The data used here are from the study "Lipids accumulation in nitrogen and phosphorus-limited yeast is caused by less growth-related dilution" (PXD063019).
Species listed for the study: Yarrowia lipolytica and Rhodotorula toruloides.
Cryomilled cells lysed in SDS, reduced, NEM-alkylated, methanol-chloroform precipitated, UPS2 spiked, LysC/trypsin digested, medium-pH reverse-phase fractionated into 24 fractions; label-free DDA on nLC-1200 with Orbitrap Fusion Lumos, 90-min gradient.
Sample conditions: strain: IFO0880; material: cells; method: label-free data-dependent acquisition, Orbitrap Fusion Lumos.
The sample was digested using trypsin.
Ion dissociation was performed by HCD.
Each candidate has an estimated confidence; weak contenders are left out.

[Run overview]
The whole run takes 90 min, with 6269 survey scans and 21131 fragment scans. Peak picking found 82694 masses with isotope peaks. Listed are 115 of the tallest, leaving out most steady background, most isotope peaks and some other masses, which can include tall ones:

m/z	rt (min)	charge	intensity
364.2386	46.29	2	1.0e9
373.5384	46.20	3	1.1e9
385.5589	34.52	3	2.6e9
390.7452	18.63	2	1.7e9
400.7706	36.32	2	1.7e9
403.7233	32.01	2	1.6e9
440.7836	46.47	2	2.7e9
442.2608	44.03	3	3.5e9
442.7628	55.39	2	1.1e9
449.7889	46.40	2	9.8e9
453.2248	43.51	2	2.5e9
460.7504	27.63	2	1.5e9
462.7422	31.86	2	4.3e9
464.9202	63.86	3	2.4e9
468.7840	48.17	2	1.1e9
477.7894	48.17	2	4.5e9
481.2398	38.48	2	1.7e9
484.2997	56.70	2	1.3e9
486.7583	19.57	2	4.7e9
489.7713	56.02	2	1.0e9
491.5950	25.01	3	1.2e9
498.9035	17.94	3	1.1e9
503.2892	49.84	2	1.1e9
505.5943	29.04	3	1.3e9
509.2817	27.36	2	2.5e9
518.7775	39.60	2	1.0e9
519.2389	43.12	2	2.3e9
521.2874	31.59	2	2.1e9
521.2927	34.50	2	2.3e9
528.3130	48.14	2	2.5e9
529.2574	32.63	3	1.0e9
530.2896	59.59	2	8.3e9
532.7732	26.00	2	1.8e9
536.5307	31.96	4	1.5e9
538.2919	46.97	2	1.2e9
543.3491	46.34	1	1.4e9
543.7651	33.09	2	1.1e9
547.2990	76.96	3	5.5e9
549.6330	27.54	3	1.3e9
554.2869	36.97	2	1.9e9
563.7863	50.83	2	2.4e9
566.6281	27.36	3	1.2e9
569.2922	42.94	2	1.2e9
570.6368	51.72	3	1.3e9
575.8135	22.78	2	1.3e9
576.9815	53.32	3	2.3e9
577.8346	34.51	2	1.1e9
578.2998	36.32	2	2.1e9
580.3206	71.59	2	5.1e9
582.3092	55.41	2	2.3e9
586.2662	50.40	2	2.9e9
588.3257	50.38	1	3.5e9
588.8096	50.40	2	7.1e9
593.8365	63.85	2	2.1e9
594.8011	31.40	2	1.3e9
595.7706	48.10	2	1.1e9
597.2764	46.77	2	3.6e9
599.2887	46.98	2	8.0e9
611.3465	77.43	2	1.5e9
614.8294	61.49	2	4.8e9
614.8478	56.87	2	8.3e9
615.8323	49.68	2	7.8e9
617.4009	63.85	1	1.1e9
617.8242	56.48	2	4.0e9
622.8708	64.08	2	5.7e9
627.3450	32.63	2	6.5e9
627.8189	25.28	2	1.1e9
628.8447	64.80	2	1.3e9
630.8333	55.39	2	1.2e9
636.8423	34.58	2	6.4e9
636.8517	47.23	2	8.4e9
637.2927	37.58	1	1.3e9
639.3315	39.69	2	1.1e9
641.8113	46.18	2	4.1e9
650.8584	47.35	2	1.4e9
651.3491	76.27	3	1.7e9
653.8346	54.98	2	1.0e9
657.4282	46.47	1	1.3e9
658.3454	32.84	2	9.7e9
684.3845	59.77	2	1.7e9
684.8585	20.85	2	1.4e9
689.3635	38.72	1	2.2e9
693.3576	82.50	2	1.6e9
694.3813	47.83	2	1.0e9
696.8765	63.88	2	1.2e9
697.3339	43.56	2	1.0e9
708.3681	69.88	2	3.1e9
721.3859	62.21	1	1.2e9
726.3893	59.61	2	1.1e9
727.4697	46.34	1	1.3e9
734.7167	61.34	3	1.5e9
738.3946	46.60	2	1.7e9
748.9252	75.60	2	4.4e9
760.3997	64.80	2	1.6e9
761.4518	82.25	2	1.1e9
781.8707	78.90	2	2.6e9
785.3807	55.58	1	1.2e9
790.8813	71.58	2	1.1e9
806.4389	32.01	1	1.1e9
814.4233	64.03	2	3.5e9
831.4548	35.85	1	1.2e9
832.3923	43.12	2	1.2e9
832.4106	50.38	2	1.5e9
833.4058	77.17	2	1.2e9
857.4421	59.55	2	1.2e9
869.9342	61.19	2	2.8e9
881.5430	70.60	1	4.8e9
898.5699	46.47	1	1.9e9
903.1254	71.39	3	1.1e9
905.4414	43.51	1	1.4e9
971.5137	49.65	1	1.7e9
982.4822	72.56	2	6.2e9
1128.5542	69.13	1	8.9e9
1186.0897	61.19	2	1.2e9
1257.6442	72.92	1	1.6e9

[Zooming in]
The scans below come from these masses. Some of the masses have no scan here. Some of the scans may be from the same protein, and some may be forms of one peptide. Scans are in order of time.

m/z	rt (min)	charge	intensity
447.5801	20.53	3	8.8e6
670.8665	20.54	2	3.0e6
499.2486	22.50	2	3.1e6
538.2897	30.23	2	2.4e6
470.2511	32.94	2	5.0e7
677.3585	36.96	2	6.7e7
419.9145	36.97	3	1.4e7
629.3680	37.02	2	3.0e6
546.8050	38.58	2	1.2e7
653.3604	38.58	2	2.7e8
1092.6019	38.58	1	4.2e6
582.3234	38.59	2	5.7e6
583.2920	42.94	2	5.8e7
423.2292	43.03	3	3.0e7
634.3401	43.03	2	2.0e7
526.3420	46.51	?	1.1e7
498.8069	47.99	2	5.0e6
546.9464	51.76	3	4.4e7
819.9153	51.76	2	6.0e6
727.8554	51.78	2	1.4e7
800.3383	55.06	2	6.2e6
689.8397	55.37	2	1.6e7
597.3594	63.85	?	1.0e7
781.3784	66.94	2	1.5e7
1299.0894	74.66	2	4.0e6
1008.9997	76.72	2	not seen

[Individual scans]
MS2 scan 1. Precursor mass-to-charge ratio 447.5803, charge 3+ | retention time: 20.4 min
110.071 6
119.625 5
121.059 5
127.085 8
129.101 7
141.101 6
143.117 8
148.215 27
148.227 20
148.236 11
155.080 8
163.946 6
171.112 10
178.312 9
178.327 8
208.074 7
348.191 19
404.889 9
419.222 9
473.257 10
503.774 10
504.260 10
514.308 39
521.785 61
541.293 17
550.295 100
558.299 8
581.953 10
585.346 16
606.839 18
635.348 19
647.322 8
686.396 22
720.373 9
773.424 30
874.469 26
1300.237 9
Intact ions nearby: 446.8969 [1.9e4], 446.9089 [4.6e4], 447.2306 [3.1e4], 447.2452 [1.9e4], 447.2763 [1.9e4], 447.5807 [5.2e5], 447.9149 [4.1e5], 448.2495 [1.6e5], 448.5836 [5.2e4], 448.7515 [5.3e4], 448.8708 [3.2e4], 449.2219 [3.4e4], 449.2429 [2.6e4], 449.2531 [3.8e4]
Identified fragments:
- 514.308: y4
- 585.346: y5
- 686.396: y6
- 773.424: y7
- 874.469: y8
- 473.257: y9²⁺
- 521.785: y10²⁺
- 550.295: y11²⁺
- 606.839: y12²⁺
- 635.348: y13²⁺
- 129.101: y1-H2O
- 541.293: y11-H2O²⁺
- 127.085: int(GP-CO)
- 143.117: int(GL-CO)
- 155.080: int(GP)
- 171.112: int(GL)
Leading candidate: AGLGPATSTAPNRK - confident, 99%
Source protein: LIM domain-containing protein (FGENESH: predicted gene_18.34, A0A0K3CS04)

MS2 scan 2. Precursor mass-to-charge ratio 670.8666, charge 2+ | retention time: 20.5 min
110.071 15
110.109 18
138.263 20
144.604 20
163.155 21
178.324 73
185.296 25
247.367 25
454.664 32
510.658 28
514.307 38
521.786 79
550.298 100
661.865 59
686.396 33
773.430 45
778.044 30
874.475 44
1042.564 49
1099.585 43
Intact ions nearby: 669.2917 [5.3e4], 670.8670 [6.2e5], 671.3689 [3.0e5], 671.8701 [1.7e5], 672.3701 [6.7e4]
Same neutral mass as scan 1, at another charge and at about the same time. The peaks in common include scan 1's y4, y6, y7, y8, y10²⁺ and y11²⁺.
Identified fragments:
- 514.307: y4
- 686.396: y6
- 773.430: y7
- 874.475: y8
- 1042.564: y10
- 521.786: y10²⁺
- 1099.585: y11
- 550.298: y11²⁺
- 661.865: precursor-H2O²⁺
Leading candidate: AGLGPATSTAPNRK - probable, 90%
Source protein: LIM domain-containing protein (FGENESH: predicted gene_18.34, A0A0K3CS04)

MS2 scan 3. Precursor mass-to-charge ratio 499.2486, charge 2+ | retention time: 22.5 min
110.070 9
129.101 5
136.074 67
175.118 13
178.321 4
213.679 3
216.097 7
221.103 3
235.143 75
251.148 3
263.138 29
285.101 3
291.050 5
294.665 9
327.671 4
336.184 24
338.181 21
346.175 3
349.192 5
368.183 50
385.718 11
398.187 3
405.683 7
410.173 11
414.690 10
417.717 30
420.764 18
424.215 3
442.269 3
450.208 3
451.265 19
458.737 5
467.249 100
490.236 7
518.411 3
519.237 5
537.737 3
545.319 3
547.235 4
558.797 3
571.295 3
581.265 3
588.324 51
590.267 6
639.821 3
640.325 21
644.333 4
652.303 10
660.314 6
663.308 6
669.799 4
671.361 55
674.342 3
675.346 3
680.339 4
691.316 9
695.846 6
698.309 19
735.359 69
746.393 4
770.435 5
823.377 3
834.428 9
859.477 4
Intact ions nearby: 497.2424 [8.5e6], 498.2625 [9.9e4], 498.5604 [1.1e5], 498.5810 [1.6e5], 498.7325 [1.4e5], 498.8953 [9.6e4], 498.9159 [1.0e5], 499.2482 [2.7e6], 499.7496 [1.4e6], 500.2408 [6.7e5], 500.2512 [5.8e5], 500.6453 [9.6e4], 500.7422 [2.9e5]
Identified fragments:
- 175.118: y1
- 338.181: y2
- 451.265: y3
- 588.324: y4
- 294.665: y4²⁺
- 735.359: y5
- 368.183: y5²⁺
- 834.428: y6
- 417.717: y6²⁺
- 263.138: b2
- 410.173: b3
- 547.235: b4
- 660.314: b5
- 823.377: b6
- 571.295: y4-NH3
- 671.361: y5-CH4SO
- 336.184: y5-CH4SO²⁺
- 385.718: y6-CH4SO²⁺
- 346.175: b3-CH4SO
- 235.143: a2
- 519.237: a4
- 467.249: precursor-CH4SO²⁺
- 251.148: int(HL)
- 285.101: int(M[Oxidation]H)
- 398.187: int(M[Oxidation]HL)
- 110.070: imm(H)
- 136.074: imm(Y)
Leading candidate: YVM[Oxidation]HLYR - confident, 99%
Source protein: NADH dehydrogenase [ubiquinone] 1 beta subcomplex subunit 9 (FGENESH: predicted gene_12.222, A0A061ATK7)

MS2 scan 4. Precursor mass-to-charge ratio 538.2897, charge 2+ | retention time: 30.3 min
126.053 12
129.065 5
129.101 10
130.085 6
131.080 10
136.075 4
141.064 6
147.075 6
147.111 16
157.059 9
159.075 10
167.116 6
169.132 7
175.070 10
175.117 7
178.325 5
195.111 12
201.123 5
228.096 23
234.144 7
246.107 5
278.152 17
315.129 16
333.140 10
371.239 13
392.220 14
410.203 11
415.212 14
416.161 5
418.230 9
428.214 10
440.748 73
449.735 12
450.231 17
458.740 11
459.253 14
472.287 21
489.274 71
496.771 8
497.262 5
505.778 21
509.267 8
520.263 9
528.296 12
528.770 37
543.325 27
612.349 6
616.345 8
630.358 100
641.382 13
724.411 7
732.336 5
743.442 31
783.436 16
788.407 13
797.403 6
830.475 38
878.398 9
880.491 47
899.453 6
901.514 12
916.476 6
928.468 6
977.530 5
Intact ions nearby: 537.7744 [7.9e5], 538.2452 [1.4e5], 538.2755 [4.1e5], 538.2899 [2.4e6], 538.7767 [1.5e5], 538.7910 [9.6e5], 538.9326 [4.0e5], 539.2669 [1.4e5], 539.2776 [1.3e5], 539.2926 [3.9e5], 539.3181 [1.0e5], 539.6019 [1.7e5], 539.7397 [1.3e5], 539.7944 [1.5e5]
Identified fragments:
- 175.117: y1
- 371.239: y3
- 472.287: y4
- 543.325: y5
- 630.358: y6
- 743.442: y7
- 830.475: y8
- 901.514: y9
- 175.070: b2
- 246.107: b3
- 333.140: b4
- 612.349: y6-H2O
- 157.059: b2-H2O
- 228.096: b3-H2O
- 315.129: b4-H2O
- 428.214: b5-H2O
- 147.075: a2
Leading candidate: SSASLSATPVR - confident, 99%
Source protein: BY PROTMAP: gi|342320239|gb|EGU12181.1| putative Leucine repeat containing protein [Rhodotorula glutinis ATCC 204091] (FGENESH: predicted gene_11.230, A0A0K3CLQ7)

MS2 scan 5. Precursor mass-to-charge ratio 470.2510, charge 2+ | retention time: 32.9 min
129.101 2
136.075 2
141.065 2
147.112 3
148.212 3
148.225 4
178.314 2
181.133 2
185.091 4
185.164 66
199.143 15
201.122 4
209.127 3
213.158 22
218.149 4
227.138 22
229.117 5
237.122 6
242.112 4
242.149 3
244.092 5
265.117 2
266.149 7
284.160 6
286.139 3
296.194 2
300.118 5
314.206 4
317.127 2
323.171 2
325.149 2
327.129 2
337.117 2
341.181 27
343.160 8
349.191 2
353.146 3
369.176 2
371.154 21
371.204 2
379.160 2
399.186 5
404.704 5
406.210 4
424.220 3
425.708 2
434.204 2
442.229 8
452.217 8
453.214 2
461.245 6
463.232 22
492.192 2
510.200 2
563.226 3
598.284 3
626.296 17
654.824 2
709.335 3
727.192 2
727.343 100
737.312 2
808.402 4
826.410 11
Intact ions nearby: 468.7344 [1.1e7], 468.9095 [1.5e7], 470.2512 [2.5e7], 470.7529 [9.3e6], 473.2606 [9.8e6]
Identified fragments:
- 147.112: y1
- 218.149: y2
- 349.191: y3
- 406.210: y4
- 463.232: y5
- 626.296: y6
- 727.343: y7
- 826.410: y8
- 213.158: b2
- 314.206: b3
- 129.101: y1-H2O
- 201.122: y2-NH3
- 709.335: y7-H2O
- 808.402: y8-H2O
- 404.704: y8-H2O²⁺
- 296.194: b3-H2O
- 185.164: a2
- 461.245: precursor-H2O²⁺
- 237.122: int(TY-CO)
- 265.117: int(TY)
- 317.127: int(GGMA)
- 379.160: int(TYGG)
- 136.075: imm(Y)
Leading candidate: LVTYGGMAK - confident, 99%
Source protein: enoyl-[acyl-carrier-protein] reductase (FGENESH: predicted gene_18.62, A0A0K3CSP3)

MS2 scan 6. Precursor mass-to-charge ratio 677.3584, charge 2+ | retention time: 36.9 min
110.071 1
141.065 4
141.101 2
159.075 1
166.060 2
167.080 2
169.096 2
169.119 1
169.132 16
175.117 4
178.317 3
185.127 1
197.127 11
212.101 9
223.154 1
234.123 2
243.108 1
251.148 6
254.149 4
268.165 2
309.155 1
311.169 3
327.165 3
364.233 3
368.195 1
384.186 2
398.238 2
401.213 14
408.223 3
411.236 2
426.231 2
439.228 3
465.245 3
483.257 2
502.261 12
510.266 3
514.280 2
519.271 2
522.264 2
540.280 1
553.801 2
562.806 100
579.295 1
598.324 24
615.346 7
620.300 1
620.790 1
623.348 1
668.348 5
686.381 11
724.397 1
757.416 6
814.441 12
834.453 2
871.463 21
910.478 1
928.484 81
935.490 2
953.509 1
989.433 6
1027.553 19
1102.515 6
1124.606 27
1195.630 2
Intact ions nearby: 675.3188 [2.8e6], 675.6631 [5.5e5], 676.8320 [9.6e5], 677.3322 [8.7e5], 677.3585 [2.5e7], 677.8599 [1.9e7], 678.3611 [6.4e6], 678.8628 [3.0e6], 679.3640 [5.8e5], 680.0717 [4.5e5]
Identified fragments:
- 175.117: y1
- 401.213: y3
- 502.261: y4
- 615.346: y5
- 686.381: y6
- 757.416: y7
- 814.441: y8
- 871.463: y9
- 928.484: y10
- 1027.553: y11
- 514.280: y11²⁺
- 1124.606: y12
- 562.806: y12²⁺
- 1195.630: y13
- 598.324: y13²⁺
- 159.075: b2
- 327.165: b4
- 426.231: b5
- 483.257: b6
- 540.280: b7
- 953.509: b12
- 384.186: y3-NH3
- 910.478: y10-H2O
- 553.801: y12-H2O²⁺
- 141.065: b2-H2O
- 212.101: b3-H2O
- 309.155: b4-H2O
- 408.223: b5-H2O
- 465.245: b6-H2O
- 522.264: b7-H2O
- 579.295: b8-H2O
- 834.453: b11-H2O
- 935.490: b12-H2O
- 398.238: a5
- 141.101: int(AP-CO)
- 169.096: int(AP)
- 169.132: int(PV-CO)
- 185.127: int(AL)
- 197.127: int(PV)
- 243.108: int(GGGA)
- 254.149: int(PVG)
- 268.165: int(APV)
- 311.169: int(PVGG)
- 368.195: int(PVGGG)
- 439.228: int(PVGGGA)
Leading candidate: GTAPVGGGAALTPER - confident, 99%
Source protein: non-specific serine/threonine protein kinase (FGENESH: predicted gene_1.596, A0A0K3C8B4)

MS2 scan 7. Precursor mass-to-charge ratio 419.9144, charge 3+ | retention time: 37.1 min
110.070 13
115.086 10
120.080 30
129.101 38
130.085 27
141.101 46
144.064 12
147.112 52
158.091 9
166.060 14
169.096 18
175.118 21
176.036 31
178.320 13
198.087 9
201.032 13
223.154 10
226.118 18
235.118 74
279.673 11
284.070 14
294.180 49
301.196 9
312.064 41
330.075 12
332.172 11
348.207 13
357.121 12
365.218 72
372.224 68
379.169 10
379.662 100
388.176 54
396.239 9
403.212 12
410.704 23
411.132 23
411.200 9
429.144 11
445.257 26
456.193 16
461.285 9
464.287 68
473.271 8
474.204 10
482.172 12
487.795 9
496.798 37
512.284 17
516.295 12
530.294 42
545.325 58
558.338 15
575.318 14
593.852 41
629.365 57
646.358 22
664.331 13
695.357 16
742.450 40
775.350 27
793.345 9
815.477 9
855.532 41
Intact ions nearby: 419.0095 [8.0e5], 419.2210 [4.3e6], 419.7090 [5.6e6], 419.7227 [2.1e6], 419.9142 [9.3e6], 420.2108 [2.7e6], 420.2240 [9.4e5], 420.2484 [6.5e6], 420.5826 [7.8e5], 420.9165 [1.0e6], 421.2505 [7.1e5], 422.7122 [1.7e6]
Identified fragments:
- 147.112: y1
- 372.224: y3
- 473.271: y4
- 530.294: y5
- 742.450: y7
- 855.532: y8
- 496.798: y9²⁺
- 545.325: y10²⁺
- 593.852: y11²⁺
- 396.239: y11³⁺
- 169.096: b2
- 403.212: b4
- 516.295: b5
- 129.101: y1-H2O
- 130.085: y1-NH3
- 512.284: y5-H2O
- 487.795: y9-H2O²⁺
- 141.101: a2
- 629.365: precursor²⁺
- 332.172: int(PPH)
- 445.257: int(PPHI)
- 461.285: int(PHIL)
- 558.338: int(PPHIL)
- 110.070: imm(H)
Leading candidate: APPHILVGTPQK - confident, 99%
Source protein: RNA helicase (FGENESH: predicted gene_6.329, A0A0K3CK05)

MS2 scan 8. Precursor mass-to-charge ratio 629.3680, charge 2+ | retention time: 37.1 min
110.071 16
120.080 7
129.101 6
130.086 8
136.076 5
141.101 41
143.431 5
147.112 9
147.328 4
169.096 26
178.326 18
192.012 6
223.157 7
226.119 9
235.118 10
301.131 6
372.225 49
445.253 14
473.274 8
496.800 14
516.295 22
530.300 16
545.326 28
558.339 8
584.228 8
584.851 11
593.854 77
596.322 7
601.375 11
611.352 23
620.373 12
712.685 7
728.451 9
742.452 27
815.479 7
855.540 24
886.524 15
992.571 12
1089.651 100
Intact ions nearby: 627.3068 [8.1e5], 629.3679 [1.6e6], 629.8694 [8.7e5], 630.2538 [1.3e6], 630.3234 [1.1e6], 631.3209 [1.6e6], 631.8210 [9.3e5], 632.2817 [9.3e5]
The same neutral mass as scan 7, at another charge and at about the same time. The peaks in common include that scan's y3, y4, y5, y7, y8, y9²⁺, y10²⁺ and y11²⁺.
Identified fragments:
- 147.112: y1
- 372.225: y3
- 473.274: y4
- 530.300: y5
- 742.452: y7
- 855.540: y8
- 992.571: y9
- 496.800: y9²⁺
- 1089.651: y10
- 545.326: y10²⁺
- 593.854: y11²⁺
- 169.096: b2
- 516.295: b5
- 728.451: b7
- 886.524: b9
- 130.086: y1-NH3
- 611.352: y6-H2O
- 584.851: y11-H2O²⁺
- 141.101: a2
- 620.373: precursor-H2O²⁺
- 226.119: int(PQ)
- 235.118: int(PH)
- 558.339: int(PPHIL)
- 110.071: imm(H)
Leading candidate: APPHILVGTPQK - confident, 99%
Source protein: RNA helicase (FGENESH: predicted gene_6.329, A0A0K3CK05)

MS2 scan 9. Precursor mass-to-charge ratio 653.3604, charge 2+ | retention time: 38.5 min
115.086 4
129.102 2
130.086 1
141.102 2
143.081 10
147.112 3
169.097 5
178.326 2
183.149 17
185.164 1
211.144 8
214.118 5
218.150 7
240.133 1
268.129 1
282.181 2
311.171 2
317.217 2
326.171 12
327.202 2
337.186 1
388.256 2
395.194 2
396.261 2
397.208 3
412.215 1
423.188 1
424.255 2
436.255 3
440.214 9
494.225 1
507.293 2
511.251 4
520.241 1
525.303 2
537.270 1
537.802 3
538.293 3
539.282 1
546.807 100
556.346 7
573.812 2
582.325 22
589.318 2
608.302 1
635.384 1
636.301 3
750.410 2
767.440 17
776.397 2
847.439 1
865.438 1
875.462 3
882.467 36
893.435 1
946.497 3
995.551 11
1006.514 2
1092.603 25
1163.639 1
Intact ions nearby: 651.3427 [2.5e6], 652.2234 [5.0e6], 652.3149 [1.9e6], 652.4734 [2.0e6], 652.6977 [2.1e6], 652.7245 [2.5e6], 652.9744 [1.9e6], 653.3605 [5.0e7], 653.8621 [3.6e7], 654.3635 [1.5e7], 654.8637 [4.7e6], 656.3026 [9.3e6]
Identified fragments:
- 147.112: y1
- 218.150: y2
- 317.217: y3
- 388.256: y4
- 556.346: y6
- 327.202: y7²⁺
- 767.440: y8
- 882.467: y9
- 995.551: y10
- 1092.603: y11
- 546.807: y11²⁺
- 1163.639: y12
- 582.325: y12²⁺
- 143.081: b2
- 214.118: b3
- 311.171: b4
- 424.255: b5
- 539.282: b6
- 129.102: y1-H2O
- 130.086: y1-NH3
- 750.410: y8-NH3
- 865.438: y9-NH3
- 537.802: y11-H2O²⁺
- 538.293: y11-NH3²⁺
- 573.812: y12-NH3²⁺
- 636.301: b7-NH3
- 115.086: a2
- 396.261: a5
- 141.102: int(AP-CO)
- 169.097: int(AP)
- 183.149: int(PI-CO)
- 211.144: int(PI)
- 240.133: int(AAP)
- 282.181: int(API)
- 326.171: int(PID)
- 337.186: int(PPAA)
- 397.208: int(APID)
- 436.255: int(PPAAV)
- 440.214: int(PIDN)
- 507.293: int(PPAAVA)
- 537.270: int(PIDNP)
Leading candidate: AAAPIDNPPAAVAK - confident, 99%
Source protein: CDP-diacylglycerol--serine O-phosphatidyltransferase (FGENESH: predicted gene_17.39, A0A0K3CS44)

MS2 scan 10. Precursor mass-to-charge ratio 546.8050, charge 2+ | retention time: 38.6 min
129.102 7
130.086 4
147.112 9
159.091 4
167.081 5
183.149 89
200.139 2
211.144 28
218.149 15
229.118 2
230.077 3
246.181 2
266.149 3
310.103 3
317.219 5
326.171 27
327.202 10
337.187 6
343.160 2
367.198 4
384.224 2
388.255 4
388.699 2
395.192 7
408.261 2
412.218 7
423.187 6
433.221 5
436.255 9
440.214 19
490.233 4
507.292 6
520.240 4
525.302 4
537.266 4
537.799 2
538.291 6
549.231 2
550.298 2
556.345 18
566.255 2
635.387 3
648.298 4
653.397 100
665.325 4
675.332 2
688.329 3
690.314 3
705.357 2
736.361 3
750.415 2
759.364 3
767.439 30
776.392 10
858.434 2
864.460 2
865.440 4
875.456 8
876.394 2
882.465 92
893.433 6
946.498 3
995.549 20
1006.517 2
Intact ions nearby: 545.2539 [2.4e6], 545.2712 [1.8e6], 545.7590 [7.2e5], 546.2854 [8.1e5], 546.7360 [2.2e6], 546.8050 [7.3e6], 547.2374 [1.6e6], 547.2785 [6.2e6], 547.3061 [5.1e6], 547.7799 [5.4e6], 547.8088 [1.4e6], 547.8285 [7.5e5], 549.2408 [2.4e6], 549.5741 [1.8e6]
Relative to scan 9, the neutral mass is about 213.11 Da lighter. The two peak together, so the shorter may have broken off the longer in the ion source. Recurring here: scan 9's y2, y3, y4, y6, y7²⁺, y8, y9 and y10. Shifted by that mass: scan 9's b5 to 211.144 (b2 here), b6 to 326.171 (b3 here).
Identified fragments:
- 147.112: y1
- 218.149: y2
- 317.219: y3
- 388.255: y4
- 556.345: y6
- 653.397: y7
- 327.202: y7²⁺
- 767.439: y8
- 384.224: y8²⁺
- 882.465: y9
- 995.549: y10
- 211.144: b2
- 326.171: b3
- 440.214: b4
- 537.266: b5
- 705.357: b7
- 776.392: b8
- 875.456: b9
- 946.498: b10
- 129.102: y1-H2O
- 130.086: y1-NH3
- 200.139: y2-H2O
- 750.415: y8-NH3
- 864.460: y9-H2O
- 865.440: y9-NH3
- 433.221: y9-NH3²⁺
- 423.187: b4-NH3
- 520.240: b5-NH3
- 688.329: b7-NH3
- 759.364: b8-NH3
- 858.434: b9-NH3
- 183.149: a2
- 412.218: a4
- 537.799: precursor-H2O²⁺
- 538.291: precursor-NH3²⁺
- 229.118: int(ID)
- 230.077: int(DN)
- 266.149: int(PPA)
- 337.187: int(PPAA)
- 343.160: int(IDN)
- 436.255: int(PPAAV)
- 507.292: int(PPAAVA)
Leading candidate: PIDNPPAAVAK - confident, 99%
Source protein: CDP-diacylglycerol--serine O-phosphatidyltransferase (FGENESH: predicted gene_17.39, A0A0K3CS44)

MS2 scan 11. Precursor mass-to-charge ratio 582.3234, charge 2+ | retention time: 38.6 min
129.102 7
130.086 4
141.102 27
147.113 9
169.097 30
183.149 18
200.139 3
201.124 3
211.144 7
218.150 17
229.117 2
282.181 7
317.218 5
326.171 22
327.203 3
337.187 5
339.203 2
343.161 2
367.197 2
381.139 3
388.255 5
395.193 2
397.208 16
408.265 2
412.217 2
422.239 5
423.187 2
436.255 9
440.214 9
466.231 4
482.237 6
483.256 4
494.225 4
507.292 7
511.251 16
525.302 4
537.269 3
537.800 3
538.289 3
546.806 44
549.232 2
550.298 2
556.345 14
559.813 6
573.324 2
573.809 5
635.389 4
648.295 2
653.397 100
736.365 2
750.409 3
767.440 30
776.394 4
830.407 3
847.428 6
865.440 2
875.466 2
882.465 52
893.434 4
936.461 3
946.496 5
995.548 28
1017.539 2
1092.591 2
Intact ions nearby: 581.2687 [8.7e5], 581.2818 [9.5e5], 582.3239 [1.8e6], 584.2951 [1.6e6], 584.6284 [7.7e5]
Relative to scan 10, the neutral mass is about 71.04 Da heavier. The two peak together, so the shorter may have broken off the longer in the ion source. The peaks in common include that scan's y3, y4, y6, y7, y7²⁺, y8, y9 and y10. Shifted by that mass: scan 10's b2 to 282.181 (b3 here), b3 to 397.208 (b4 here), b4 to 511.251 (b5 here), b7 to 776.394 (b8 here), b8 to 847.428 (b9 here).
Identified fragments:
- 147.113: y1
- 218.150: y2
- 317.218: y3
- 388.255: y4
- 556.345: y6
- 653.397: y7
- 327.203: y7²⁺
- 767.440: y8
- 882.465: y9
- 995.548: y10
- 546.806: y11²⁺
- 169.097: b2
- 282.181: b3
- 397.208: b4
- 511.251: b5
- 776.394: b8
- 847.428: b9
- 946.496: b10
- 1017.539: b11
- 129.102: y1-H2O
- 130.086: y1-NH3
- 200.139: y2-H2O
- 201.124: y2-NH3
- 750.409: y8-NH3
- 865.440: y9-NH3
- 537.800: y11-H2O²⁺
- 538.289: y11-NH3²⁺
- 494.225: b5-NH3
- 830.407: b9-NH3
- 141.102: a2
- 483.256: a5
- 573.324: precursor-H2O²⁺
- 573.809: precursor-NH3²⁺
- 183.149: int(PI-CO)
- 211.144: int(PI)
- 229.117: int(ID)
- 326.171: int(PID)
- 337.187: int(PPAA)
- 339.203: int(PAAV)
- 343.161: int(IDN)
- 436.255: int(PPAAV)
- 440.214: int(PIDN)
- 507.292: int(PPAAVA)
- 537.269: int(PIDNP)
Leading candidate: APIDNPPAAVAK - confident, 99%
Source protein: CDP-diacylglycerol--serine O-phosphatidyltransferase (FGENESH: predicted gene_17.39, A0A0K3CS44)

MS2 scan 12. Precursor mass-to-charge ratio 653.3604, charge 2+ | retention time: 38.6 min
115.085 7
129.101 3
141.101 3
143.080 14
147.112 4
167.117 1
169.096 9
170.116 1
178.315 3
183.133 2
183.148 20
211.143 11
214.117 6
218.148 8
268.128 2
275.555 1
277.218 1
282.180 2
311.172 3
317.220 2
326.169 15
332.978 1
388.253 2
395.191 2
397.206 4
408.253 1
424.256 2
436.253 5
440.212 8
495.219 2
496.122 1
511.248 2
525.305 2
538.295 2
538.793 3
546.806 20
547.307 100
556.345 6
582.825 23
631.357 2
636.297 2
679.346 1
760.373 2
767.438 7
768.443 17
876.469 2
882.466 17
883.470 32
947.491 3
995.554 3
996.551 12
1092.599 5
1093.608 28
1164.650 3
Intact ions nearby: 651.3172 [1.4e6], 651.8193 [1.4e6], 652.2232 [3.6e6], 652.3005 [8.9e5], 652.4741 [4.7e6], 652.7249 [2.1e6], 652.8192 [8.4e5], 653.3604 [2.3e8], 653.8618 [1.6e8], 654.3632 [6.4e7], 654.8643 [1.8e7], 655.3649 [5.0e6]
The same precursor as scan 9 and at about the same time. Shared peaks include that scan's y3, y4, y6, y8, y9, y10, y11 and y11²⁺.
Identified fragments:
- 147.112: y1
- 218.148: y2
- 317.220: y3
- 388.253: y4
- 556.345: y6
- 767.438: y8
- 882.466: y9
- 995.554: y10
- 1092.599: y11
- 546.806: y11²⁺
- 143.080: b2
- 214.117: b3
- 311.172: b4
- 424.256: b5
- 129.101: y1-H2O
- 538.295: y11-NH3²⁺
- 636.297: b7-NH3
- 115.085: a2
- 282.180: int(API)
- 326.169: int(PID)
- 397.206: int(APID)
- 436.253: int(PPAAV)
- 440.212: int(PIDN)
Leading candidate: AAAPIDNPPAAVAK - confident, 99%
Source protein: CDP-diacylglycerol--serine O-phosphatidyltransferase (FGENESH: predicted gene_17.39, A0A0K3CS44)

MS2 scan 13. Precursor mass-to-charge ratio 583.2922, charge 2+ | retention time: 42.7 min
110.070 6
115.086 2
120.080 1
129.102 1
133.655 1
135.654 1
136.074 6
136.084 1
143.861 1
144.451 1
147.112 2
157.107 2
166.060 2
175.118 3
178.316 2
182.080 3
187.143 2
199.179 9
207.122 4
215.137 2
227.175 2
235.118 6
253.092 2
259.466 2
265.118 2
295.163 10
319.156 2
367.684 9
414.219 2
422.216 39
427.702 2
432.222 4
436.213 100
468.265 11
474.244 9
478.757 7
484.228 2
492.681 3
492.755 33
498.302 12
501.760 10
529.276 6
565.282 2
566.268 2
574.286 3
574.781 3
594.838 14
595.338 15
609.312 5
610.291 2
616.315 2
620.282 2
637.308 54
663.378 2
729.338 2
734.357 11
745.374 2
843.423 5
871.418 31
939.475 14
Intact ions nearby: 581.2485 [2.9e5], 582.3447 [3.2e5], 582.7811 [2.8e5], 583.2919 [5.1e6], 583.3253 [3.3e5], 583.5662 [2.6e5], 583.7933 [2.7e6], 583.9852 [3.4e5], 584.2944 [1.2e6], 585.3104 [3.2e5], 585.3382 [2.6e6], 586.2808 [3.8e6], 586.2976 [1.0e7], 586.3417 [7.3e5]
Identified fragments:
- 182.080: y1
- 295.163: y2
- 432.222: y3
- 529.276: y4
- 474.244: b4
- 637.308: b5
- 319.156: b5²⁺
- 734.357: b6
- 367.684: b6²⁺
- 871.418: b7
- 436.213: b7²⁺
- 492.755: b8²⁺
- 620.282: b5-NH3
- 427.702: b7-NH3²⁺
- 609.312: a5
- 843.423: a7
- 574.286: precursor-H2O²⁺
- 574.781: precursor-NH3²⁺
- 207.122: int(PH-CO)
- 235.118: int(PH)
- 110.070: imm(H)
- 136.074: imm(Y)
Leading candidate: RGPYYPHLY - confident, 98%
Source protein: BY PROTMAP: gi|472584771|gb|EMS22346.1| protein transport protein SEC24 [Rhodosporidium toruloides NP11] gi|647401094|emb|CDR47063.1| RHTO0S13e05512g1_1 [Rhodosporidium toruloides] (FGENESH: predicted gene_18.115, A0A0K3CRF7)

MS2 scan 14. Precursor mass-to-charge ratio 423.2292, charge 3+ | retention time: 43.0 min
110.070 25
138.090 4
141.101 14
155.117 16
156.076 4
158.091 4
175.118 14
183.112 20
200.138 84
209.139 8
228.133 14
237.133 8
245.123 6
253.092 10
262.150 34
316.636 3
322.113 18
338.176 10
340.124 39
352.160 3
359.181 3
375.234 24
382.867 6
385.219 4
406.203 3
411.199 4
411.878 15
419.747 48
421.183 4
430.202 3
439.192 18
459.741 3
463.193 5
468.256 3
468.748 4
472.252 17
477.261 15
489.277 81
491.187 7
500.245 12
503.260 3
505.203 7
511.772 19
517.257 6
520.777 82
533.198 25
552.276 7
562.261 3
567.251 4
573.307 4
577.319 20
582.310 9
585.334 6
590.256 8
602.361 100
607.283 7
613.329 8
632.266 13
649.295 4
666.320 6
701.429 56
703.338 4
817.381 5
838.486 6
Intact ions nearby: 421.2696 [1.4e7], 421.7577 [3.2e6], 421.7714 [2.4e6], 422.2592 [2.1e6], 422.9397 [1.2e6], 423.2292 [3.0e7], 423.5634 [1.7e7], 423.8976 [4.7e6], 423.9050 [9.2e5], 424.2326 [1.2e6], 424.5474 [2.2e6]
Identified fragments:
- 175.118: y1
- 262.150: y2
- 375.234: y3
- 489.277: y4
- 602.361: y5
- 701.429: y6
- 838.486: y7
- 419.747: y7²⁺
- 477.261: y8²⁺
- 520.777: y9²⁺
- 577.319: y10²⁺
- 228.133: b2
- 567.251: b5
- 666.320: b6
- 158.091: y1-NH3
- 245.123: y2-NH3
- 472.252: y4-NH3
- 585.334: y5-NH3
- 468.256: y8-H2O²⁺
- 468.748: y8-NH3²⁺
- 511.772: y9-H2O²⁺
- 649.295: b6-NH3
- 200.138: a2
- 209.139: int(HV-CO)
- 237.133: int(HV)
- 253.092: int(DH)
- 322.113: int(SDH-H2O)
- 340.124: int(SDH)
- 352.160: int(DHV)
- 439.192: int(SDHV)
- 110.070: imm(H)
Leading candidate: NLSDHVINISR - confident, 99%
Source protein: RNA helicase (FGENESH: predicted gene_6.329, A0A0K3CK05)

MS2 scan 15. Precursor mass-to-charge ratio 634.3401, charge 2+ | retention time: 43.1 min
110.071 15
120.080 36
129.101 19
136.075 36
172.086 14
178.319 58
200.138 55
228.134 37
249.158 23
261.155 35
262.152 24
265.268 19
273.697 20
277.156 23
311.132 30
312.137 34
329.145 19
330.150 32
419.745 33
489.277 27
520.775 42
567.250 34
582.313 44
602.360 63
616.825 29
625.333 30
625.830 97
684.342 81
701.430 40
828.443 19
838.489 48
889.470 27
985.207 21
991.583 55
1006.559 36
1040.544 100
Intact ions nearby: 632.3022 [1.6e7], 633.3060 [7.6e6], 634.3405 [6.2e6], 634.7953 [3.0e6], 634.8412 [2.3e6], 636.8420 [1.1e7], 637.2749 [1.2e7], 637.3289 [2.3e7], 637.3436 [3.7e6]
Same neutral mass as scan 14, in a different charge state and at about the same time. The peaks in common include scan 14's b5, y2, y4, y5, y6, y7, y7²⁺ and y9²⁺.
Identified fragments:
- 262.152: y2
- 489.277: y4
- 602.360: y5
- 701.430: y6
- 838.489: y7
- 419.745: y7²⁺
- 1040.544: y9
- 520.775: y9²⁺
- 228.134: b2
- 567.250: b5
- 200.138: a2
- 625.333: precursor-H2O²⁺
- 625.830: precursor-NH3²⁺
- 110.071: imm(H)
Leading candidate: NLSDHVINISR - confident, 99%
Source protein: RNA helicase (FGENESH: predicted gene_6.329, A0A0K3CK05)

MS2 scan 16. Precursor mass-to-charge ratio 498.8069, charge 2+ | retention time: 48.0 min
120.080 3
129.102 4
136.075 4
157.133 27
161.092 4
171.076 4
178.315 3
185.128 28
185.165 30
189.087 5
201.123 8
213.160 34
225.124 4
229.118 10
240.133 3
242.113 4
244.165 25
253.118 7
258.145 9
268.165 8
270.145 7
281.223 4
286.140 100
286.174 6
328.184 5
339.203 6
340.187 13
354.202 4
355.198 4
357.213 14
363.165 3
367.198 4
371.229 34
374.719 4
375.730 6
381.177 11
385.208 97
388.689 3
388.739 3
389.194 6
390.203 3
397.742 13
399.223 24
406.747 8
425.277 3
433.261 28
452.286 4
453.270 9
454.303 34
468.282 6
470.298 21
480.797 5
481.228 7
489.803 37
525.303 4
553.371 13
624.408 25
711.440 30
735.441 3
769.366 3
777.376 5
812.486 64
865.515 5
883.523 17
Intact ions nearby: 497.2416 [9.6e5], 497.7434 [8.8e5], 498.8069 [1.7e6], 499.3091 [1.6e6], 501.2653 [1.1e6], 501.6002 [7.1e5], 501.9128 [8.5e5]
Identified fragments:
- 244.165: y2
- 454.303: y4
- 553.371: y5
- 624.408: y6
- 711.440: y7
- 812.486: y8
- 406.747: y8²⁺
- 883.523: y9
- 185.128: b2
- 286.174: b3
- 129.102: y1-H2O
- 397.742: y8-H2O²⁺
- 865.515: y9-H2O
- 433.261: y9-H2O²⁺
- 268.165: b3-H2O
- 355.198: b4-H2O
- 525.303: b6-H2O
- 735.441: b8-H2O
- 157.133: a2
- 489.803: precursor-H2O²⁺
- 161.092: int(TS-CO)
- 171.076: int(TS-H2O)
- 189.087: int(TS)
- 240.133: int(SAV-H2O)
- 258.145: int(SAV)
Leading candidate: LATSAVPLPK - confident, 99%
Source protein: non-specific serine/threonine protein kinase (FGENESH: predicted gene_1.596, A0A0K3C8B4)

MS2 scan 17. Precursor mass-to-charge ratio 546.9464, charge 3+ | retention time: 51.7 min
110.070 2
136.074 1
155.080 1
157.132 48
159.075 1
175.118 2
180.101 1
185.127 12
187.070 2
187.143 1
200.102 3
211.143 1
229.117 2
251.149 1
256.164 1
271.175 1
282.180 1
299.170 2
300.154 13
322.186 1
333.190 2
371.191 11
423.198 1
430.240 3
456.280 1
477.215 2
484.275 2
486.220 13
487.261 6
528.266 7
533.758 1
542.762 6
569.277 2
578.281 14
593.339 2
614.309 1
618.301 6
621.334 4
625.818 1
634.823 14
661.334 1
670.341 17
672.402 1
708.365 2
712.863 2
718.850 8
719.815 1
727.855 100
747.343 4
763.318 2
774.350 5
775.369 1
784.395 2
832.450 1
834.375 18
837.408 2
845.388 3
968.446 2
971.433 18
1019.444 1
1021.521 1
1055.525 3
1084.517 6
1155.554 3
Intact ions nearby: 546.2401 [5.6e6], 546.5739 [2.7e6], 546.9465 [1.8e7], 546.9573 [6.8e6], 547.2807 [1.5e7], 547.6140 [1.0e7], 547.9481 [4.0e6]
Identified fragments:
- 175.118: y1
- 333.190: y3
- 430.240: y4
- 487.261: y5
- 618.301: y6
- 747.343: y7
- 834.375: y8
- 971.433: y9
- 486.220: y9²⁺
- 1084.517: y10
- 542.762: y10²⁺
- 1155.554: y11
- 578.281: y11²⁺
- 634.823: y12²⁺
- 670.341: y13²⁺
- 727.855: y14²⁺
- 784.395: y15²⁺
- 185.127: b2
- 300.154: b3
- 371.191: b4
- 484.275: b5
- 1021.521: b10
- 477.215: y9-H2O²⁺
- 533.758: y10-H2O²⁺
- 569.277: y11-H2O²⁺
- 625.818: y12-H2O²⁺
- 661.334: y13-H2O²⁺
- 718.850: y14-H2O²⁺
- 157.132: a2
- 456.280: a5
- 155.080: int(GP)
- 159.075: int(SA)
- 187.070: int(DA)
- 229.117: int(ID)
- 251.149: int(LH)
- 256.164: int(ALA)
- 322.186: int(ALH)
- 110.070: imm(H)
Leading candidate: AIDALALHSEMGPSAR - confident, 99%
Source protein: RNA helicase (FGENESH: predicted gene_6.329, A0A0K3CK05)

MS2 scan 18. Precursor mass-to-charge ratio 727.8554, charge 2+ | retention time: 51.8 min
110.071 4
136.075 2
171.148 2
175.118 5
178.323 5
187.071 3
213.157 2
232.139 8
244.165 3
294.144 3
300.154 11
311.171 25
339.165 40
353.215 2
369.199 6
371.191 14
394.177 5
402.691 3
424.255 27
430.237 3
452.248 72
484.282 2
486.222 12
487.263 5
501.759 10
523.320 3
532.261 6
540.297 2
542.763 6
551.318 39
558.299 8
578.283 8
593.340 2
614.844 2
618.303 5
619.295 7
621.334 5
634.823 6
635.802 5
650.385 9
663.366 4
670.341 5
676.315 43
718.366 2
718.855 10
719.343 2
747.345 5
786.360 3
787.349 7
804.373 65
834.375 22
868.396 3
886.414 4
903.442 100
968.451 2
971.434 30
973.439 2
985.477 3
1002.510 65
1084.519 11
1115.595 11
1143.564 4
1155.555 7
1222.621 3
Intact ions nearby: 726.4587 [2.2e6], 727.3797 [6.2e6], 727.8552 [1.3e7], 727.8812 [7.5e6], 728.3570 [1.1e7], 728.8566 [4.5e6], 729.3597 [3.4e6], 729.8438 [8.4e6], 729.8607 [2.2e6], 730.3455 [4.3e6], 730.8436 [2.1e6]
Relative to scan 17, this peptide measures about 184.12 Da lighter. The two peak together, so the shorter may have broken off the longer in the ion source. Shared peaks include scan 17's y9, y9²⁺, y10, y10²⁺, y11, y11²⁺, y12²⁺ and y13²⁺. Shifted by that mass: scan 17's b4 to 187.071 (b2 here), b5 to 300.154 (b3 here).
Identified fragments:
- 175.118: y1
- 430.237: y4
- 487.263: y5
- 618.303: y6
- 747.345: y7
- 834.375: y8
- 971.434: y9
- 486.222: y9²⁺
- 1084.519: y10
- 542.763: y10²⁺
- 1155.555: y11
- 578.283: y11²⁺
- 634.823: y12²⁺
- 670.341: y13²⁺
- 187.071: b2
- 300.154: b3
- 371.191: b4
- 621.334: b6
- 968.451: b9
- 593.340: a6
- 718.855: precursor-H2O²⁺
- 719.343: precursor-NH3²⁺
- 110.071: imm(H)
Leading candidate: DALALHSEMGPSAR - confident, 99%
Source protein: RNA helicase (FGENESH: predicted gene_6.329, A0A0K3CK05)

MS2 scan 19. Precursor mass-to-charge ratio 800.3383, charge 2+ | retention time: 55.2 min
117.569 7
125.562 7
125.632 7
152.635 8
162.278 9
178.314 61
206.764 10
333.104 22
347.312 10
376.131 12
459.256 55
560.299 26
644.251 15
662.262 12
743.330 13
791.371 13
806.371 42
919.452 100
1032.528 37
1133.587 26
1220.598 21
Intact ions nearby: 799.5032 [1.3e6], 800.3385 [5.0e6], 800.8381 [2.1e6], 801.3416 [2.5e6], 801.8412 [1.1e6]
Identified fragments: none made
Leading candidate: no reliable match

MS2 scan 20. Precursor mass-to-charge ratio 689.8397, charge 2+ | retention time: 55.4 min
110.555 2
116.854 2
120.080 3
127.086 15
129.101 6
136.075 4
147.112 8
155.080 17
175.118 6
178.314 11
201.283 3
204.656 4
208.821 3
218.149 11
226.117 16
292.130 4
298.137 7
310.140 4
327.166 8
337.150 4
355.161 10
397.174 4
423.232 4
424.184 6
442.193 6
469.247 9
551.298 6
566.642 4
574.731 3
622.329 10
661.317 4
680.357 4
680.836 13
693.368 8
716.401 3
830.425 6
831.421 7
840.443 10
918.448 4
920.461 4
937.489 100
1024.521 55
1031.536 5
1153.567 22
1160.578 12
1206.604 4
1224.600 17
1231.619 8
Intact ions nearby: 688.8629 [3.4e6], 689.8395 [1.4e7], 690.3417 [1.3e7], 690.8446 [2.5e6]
Identified fragments:
- 175.118: y1
- 423.232: y3
- 551.298: y4
- 622.329: y5
- 693.368: y6
- 840.443: y7
- 937.489: y8
- 469.247: y8²⁺
- 1024.521: y9
- 1153.567: y10
- 1224.600: y11
- 155.080: b2
- 226.117: b3
- 355.161: b4
- 442.193: b5
- 920.461: y8-NH3
- 1206.604: y11-H2O
- 337.150: b4-H2O
- 424.184: b5-H2O
- 127.086: a2
- 327.166: a4
- 680.836: precursor-H2O²⁺
- 298.137: int(PAE)
- 120.080: imm(F)
Leading candidate: GPAESPFAAQFTR - confident, 99%
Source protein: BY PROTMAP: gi|342320239|gb|EGU12181.1| putative Leucine repeat containing protein [Rhodotorula glutinis ATCC 204091] (FGENESH: predicted gene_11.230, A0A0K3CLQ7)

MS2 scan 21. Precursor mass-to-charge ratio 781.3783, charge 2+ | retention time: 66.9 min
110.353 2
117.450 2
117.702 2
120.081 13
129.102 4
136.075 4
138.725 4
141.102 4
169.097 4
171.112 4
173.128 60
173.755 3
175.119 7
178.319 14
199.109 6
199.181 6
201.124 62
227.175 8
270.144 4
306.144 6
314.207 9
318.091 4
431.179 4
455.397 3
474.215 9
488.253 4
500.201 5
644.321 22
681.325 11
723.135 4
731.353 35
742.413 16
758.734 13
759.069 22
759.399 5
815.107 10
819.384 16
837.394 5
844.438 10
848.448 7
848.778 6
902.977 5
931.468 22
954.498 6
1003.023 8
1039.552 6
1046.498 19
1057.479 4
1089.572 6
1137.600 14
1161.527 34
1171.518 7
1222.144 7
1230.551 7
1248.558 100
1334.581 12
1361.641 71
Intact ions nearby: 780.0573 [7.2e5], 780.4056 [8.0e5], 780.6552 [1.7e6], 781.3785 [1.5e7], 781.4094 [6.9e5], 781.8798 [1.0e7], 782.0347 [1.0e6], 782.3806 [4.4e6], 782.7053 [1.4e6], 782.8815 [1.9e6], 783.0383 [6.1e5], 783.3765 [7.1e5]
Identified fragments:
- 175.119: y1
- 474.215: y3
- 644.321: y5
- 731.353: y6
- 844.438: y7
- 931.468: y8
- 1046.498: y9
- 1161.527: y10
- 1248.558: y11
- 1361.641: y12
- 681.325: y12²⁺
- 201.124: b2
- 314.207: b3
- 1230.551: y11-H2O
- 173.128: a2
- 171.112: int(GL)
- 431.179: int(ISDD)
Leading candidate: TVISDDSLSGLAC[Nethylmaleimide]R - confident, 99%
Source protein: Uncharacterized protein (FGENESH: predicted gene_6.189, A0A0K3CJQ9)

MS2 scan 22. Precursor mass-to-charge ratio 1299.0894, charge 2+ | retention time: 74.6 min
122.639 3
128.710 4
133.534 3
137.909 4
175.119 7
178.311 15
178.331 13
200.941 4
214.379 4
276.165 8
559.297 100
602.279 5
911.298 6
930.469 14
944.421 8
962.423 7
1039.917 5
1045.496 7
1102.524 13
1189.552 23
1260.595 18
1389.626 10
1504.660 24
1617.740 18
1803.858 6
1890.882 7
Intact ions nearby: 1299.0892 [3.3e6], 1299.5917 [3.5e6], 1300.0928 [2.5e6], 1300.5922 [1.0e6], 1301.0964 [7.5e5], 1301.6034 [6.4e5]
Identified fragments:
- 175.119: y1
- 276.165: y2
- 559.297: y4
- 930.469: y8
- 1045.496: y9
- 1102.524: y10
- 1189.552: y11
- 1260.595: y12
- 1389.626: y13
- 1504.660: y14
- 1617.740: y15
- 1890.882: y17
- 602.279: b7-H2O
- 962.423: b10-H2O
Leading candidate: SSVASSTSSWLDEASGDGTNVPWTR - confident, 99%
Source protein: FGENESH: predicted gene_12.1 protein (FGENESH: predicted gene_12.1, A0A0K3CND5)

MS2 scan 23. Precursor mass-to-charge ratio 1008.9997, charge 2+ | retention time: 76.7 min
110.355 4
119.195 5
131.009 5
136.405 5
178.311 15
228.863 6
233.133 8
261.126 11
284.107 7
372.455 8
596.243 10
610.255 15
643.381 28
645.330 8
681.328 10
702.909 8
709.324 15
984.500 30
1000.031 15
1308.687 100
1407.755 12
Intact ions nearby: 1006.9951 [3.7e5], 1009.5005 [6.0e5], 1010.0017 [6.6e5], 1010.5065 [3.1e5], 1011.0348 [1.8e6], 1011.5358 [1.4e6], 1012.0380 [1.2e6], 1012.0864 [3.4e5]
Identified fragments:
- 643.381: y6
- 984.500: y9
- 1308.687: y12
- 1407.755: y13
- 261.126: b2
- 610.255: b5
- 709.324: b6
- 645.330: b6-CH4SO
- 233.133: a2
- 681.328: a6
Leading candidate: M[Oxidation]LSDFVPLNPEDPNALTK - probable, 90%
Source protein: enoyl-[acyl-carrier-protein] reductase (FGENESH: predicted gene_18.62, A0A0K3CSP3)

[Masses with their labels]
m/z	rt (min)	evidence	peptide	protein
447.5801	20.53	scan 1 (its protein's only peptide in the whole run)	AGLGPATSTAPNRK	LIM domain-containing protein (A0A0K3CS04) (rests on one peptide)
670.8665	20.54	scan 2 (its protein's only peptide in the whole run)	AGLGPATSTAPNRK	LIM domain-containing protein (A0A0K3CS04) (rests on one peptide)
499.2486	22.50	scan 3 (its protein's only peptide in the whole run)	YVM[Oxidation]HLYR	NADH dehydrogenase [ubiquinone] 1 beta subcomplex subunit 9 (A0A061ATK7) (rests on one peptide)
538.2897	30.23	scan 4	SSASLSATPVR	BY PROTMAP: gi|342320239|gb|EGU12181.1| putative Leucine repeat containing protein [Rhodotorula glutinis ATCC 204091] (A0A0K3CLQ7)
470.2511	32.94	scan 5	LVTYGGMAK	enoyl-[acyl-carrier-protein] reductase (A0A0K3CSP3)
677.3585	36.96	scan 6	GTAPVGGGAALTPER	non-specific serine/threonine protein kinase (A0A0K3C8B4)
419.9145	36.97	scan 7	APPHILVGTPQK	RNA helicase (A0A0K3CK05)
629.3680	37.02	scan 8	APPHILVGTPQK	RNA helicase (A0A0K3CK05)
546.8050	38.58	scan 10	PIDNPPAAVAK	CDP-diacylglycerol--serine O-phosphatidyltransferase (A0A0K3CS44)
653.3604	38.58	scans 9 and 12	AAAPIDNPPAAVAK	CDP-diacylglycerol--serine O-phosphatidyltransferase (A0A0K3CS44)
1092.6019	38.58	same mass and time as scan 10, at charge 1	PIDNPPAAVAK	CDP-diacylglycerol--serine O-phosphatidyltransferase (A0A0K3CS44)
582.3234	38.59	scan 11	APIDNPPAAVAK	CDP-diacylglycerol--serine O-phosphatidyltransferase (A0A0K3CS44)
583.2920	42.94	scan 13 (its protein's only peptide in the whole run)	RGPYYPHLY	BY PROTMAP: gi|472584771|gb|EMS22346.1| protein transport protein SEC24 [Rhodosporidium toruloides NP11] gi|647401094|emb|CDR47063.1| RHTO0S13e05512g1_1 [Rhodosporidium toruloides] (A0A0K3CRF7) (rests on one peptide)
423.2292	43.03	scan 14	NLSDHVINISR	RNA helicase (A0A0K3CK05)
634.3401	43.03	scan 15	NLSDHVINISR	RNA helicase (A0A0K3CK05)
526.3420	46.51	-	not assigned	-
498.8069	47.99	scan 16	LATSAVPLPK	non-specific serine/threonine protein kinase (A0A0K3C8B4)
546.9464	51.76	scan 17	AIDALALHSEMGPSAR	RNA helicase (A0A0K3CK05)
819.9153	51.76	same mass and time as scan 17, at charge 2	AIDALALHSEMGPSAR	RNA helicase (A0A0K3CK05)
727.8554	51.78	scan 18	DALALHSEMGPSAR	RNA helicase (A0A0K3CK05)
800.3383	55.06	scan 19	not assigned	-
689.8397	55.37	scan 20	GPAESPFAAQFTR	BY PROTMAP: gi|342320239|gb|EGU12181.1| putative Leucine repeat containing protein [Rhodotorula glutinis ATCC 204091] (A0A0K3CLQ7)
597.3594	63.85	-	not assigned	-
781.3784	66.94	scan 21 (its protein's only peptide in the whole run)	TVISDDSLSGLAC[Nethylmaleimide]R	Uncharacterized protein (A0A0K3CJQ9) (rests on one peptide)
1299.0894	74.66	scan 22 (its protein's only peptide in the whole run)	SSVASSTSSWLDEASGDGTNVPWTR	FGENESH: predicted gene_12.1 protein (A0A0K3CND5) (rests on one peptide)
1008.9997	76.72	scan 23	M[Oxidation]LSDFVPLNPEDPNALTK	enoyl-[acyl-carrier-protein] reductase (A0A0K3CSP3)

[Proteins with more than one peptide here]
- Scans 4 and 20: 2 peptides of BY PROTMAP: gi|342320239|gb|EGU12181.1| putative Leucine repeat containing protein [Rhodotorula glutinis ATCC 204091] (FGENESH: predicted gene_11.230, A0A0K3CLQ7). These scans cover residues 803-813 and 1375-1387 of its 1917 residues.
- Scans 5 and 23: 2 peptides of enoyl-[acyl-carrier-protein] reductase (FGENESH: predicted gene_18.62, A0A0K3CSP3). These scans cover residues 175-192 and 301-309 of its 401 residues.
- Scans 6 and 16: 2 peptides of non-specific serine/threonine protein kinase (FGENESH: predicted gene_1.596, A0A0K3C8B4). These scans cover residues 66-75 and 426-440 of its 1252 residues.
- Scans 7, 8, 14, 15, 17 and 18: 4 peptides of RNA helicase (FGENESH: predicted gene_6.329, A0A0K3CK05). These scans cover residues 702-713, 743-753 and 939-954 of its 1057 residues.
- Scans 9, 10, 11 and 12: 3 peptides of CDP-diacylglycerol--serine O-phosphatidyltransferase (FGENESH: predicted gene_17.39, A0A0K3CS44). These scans cover residues 24-37 of its 299 residues.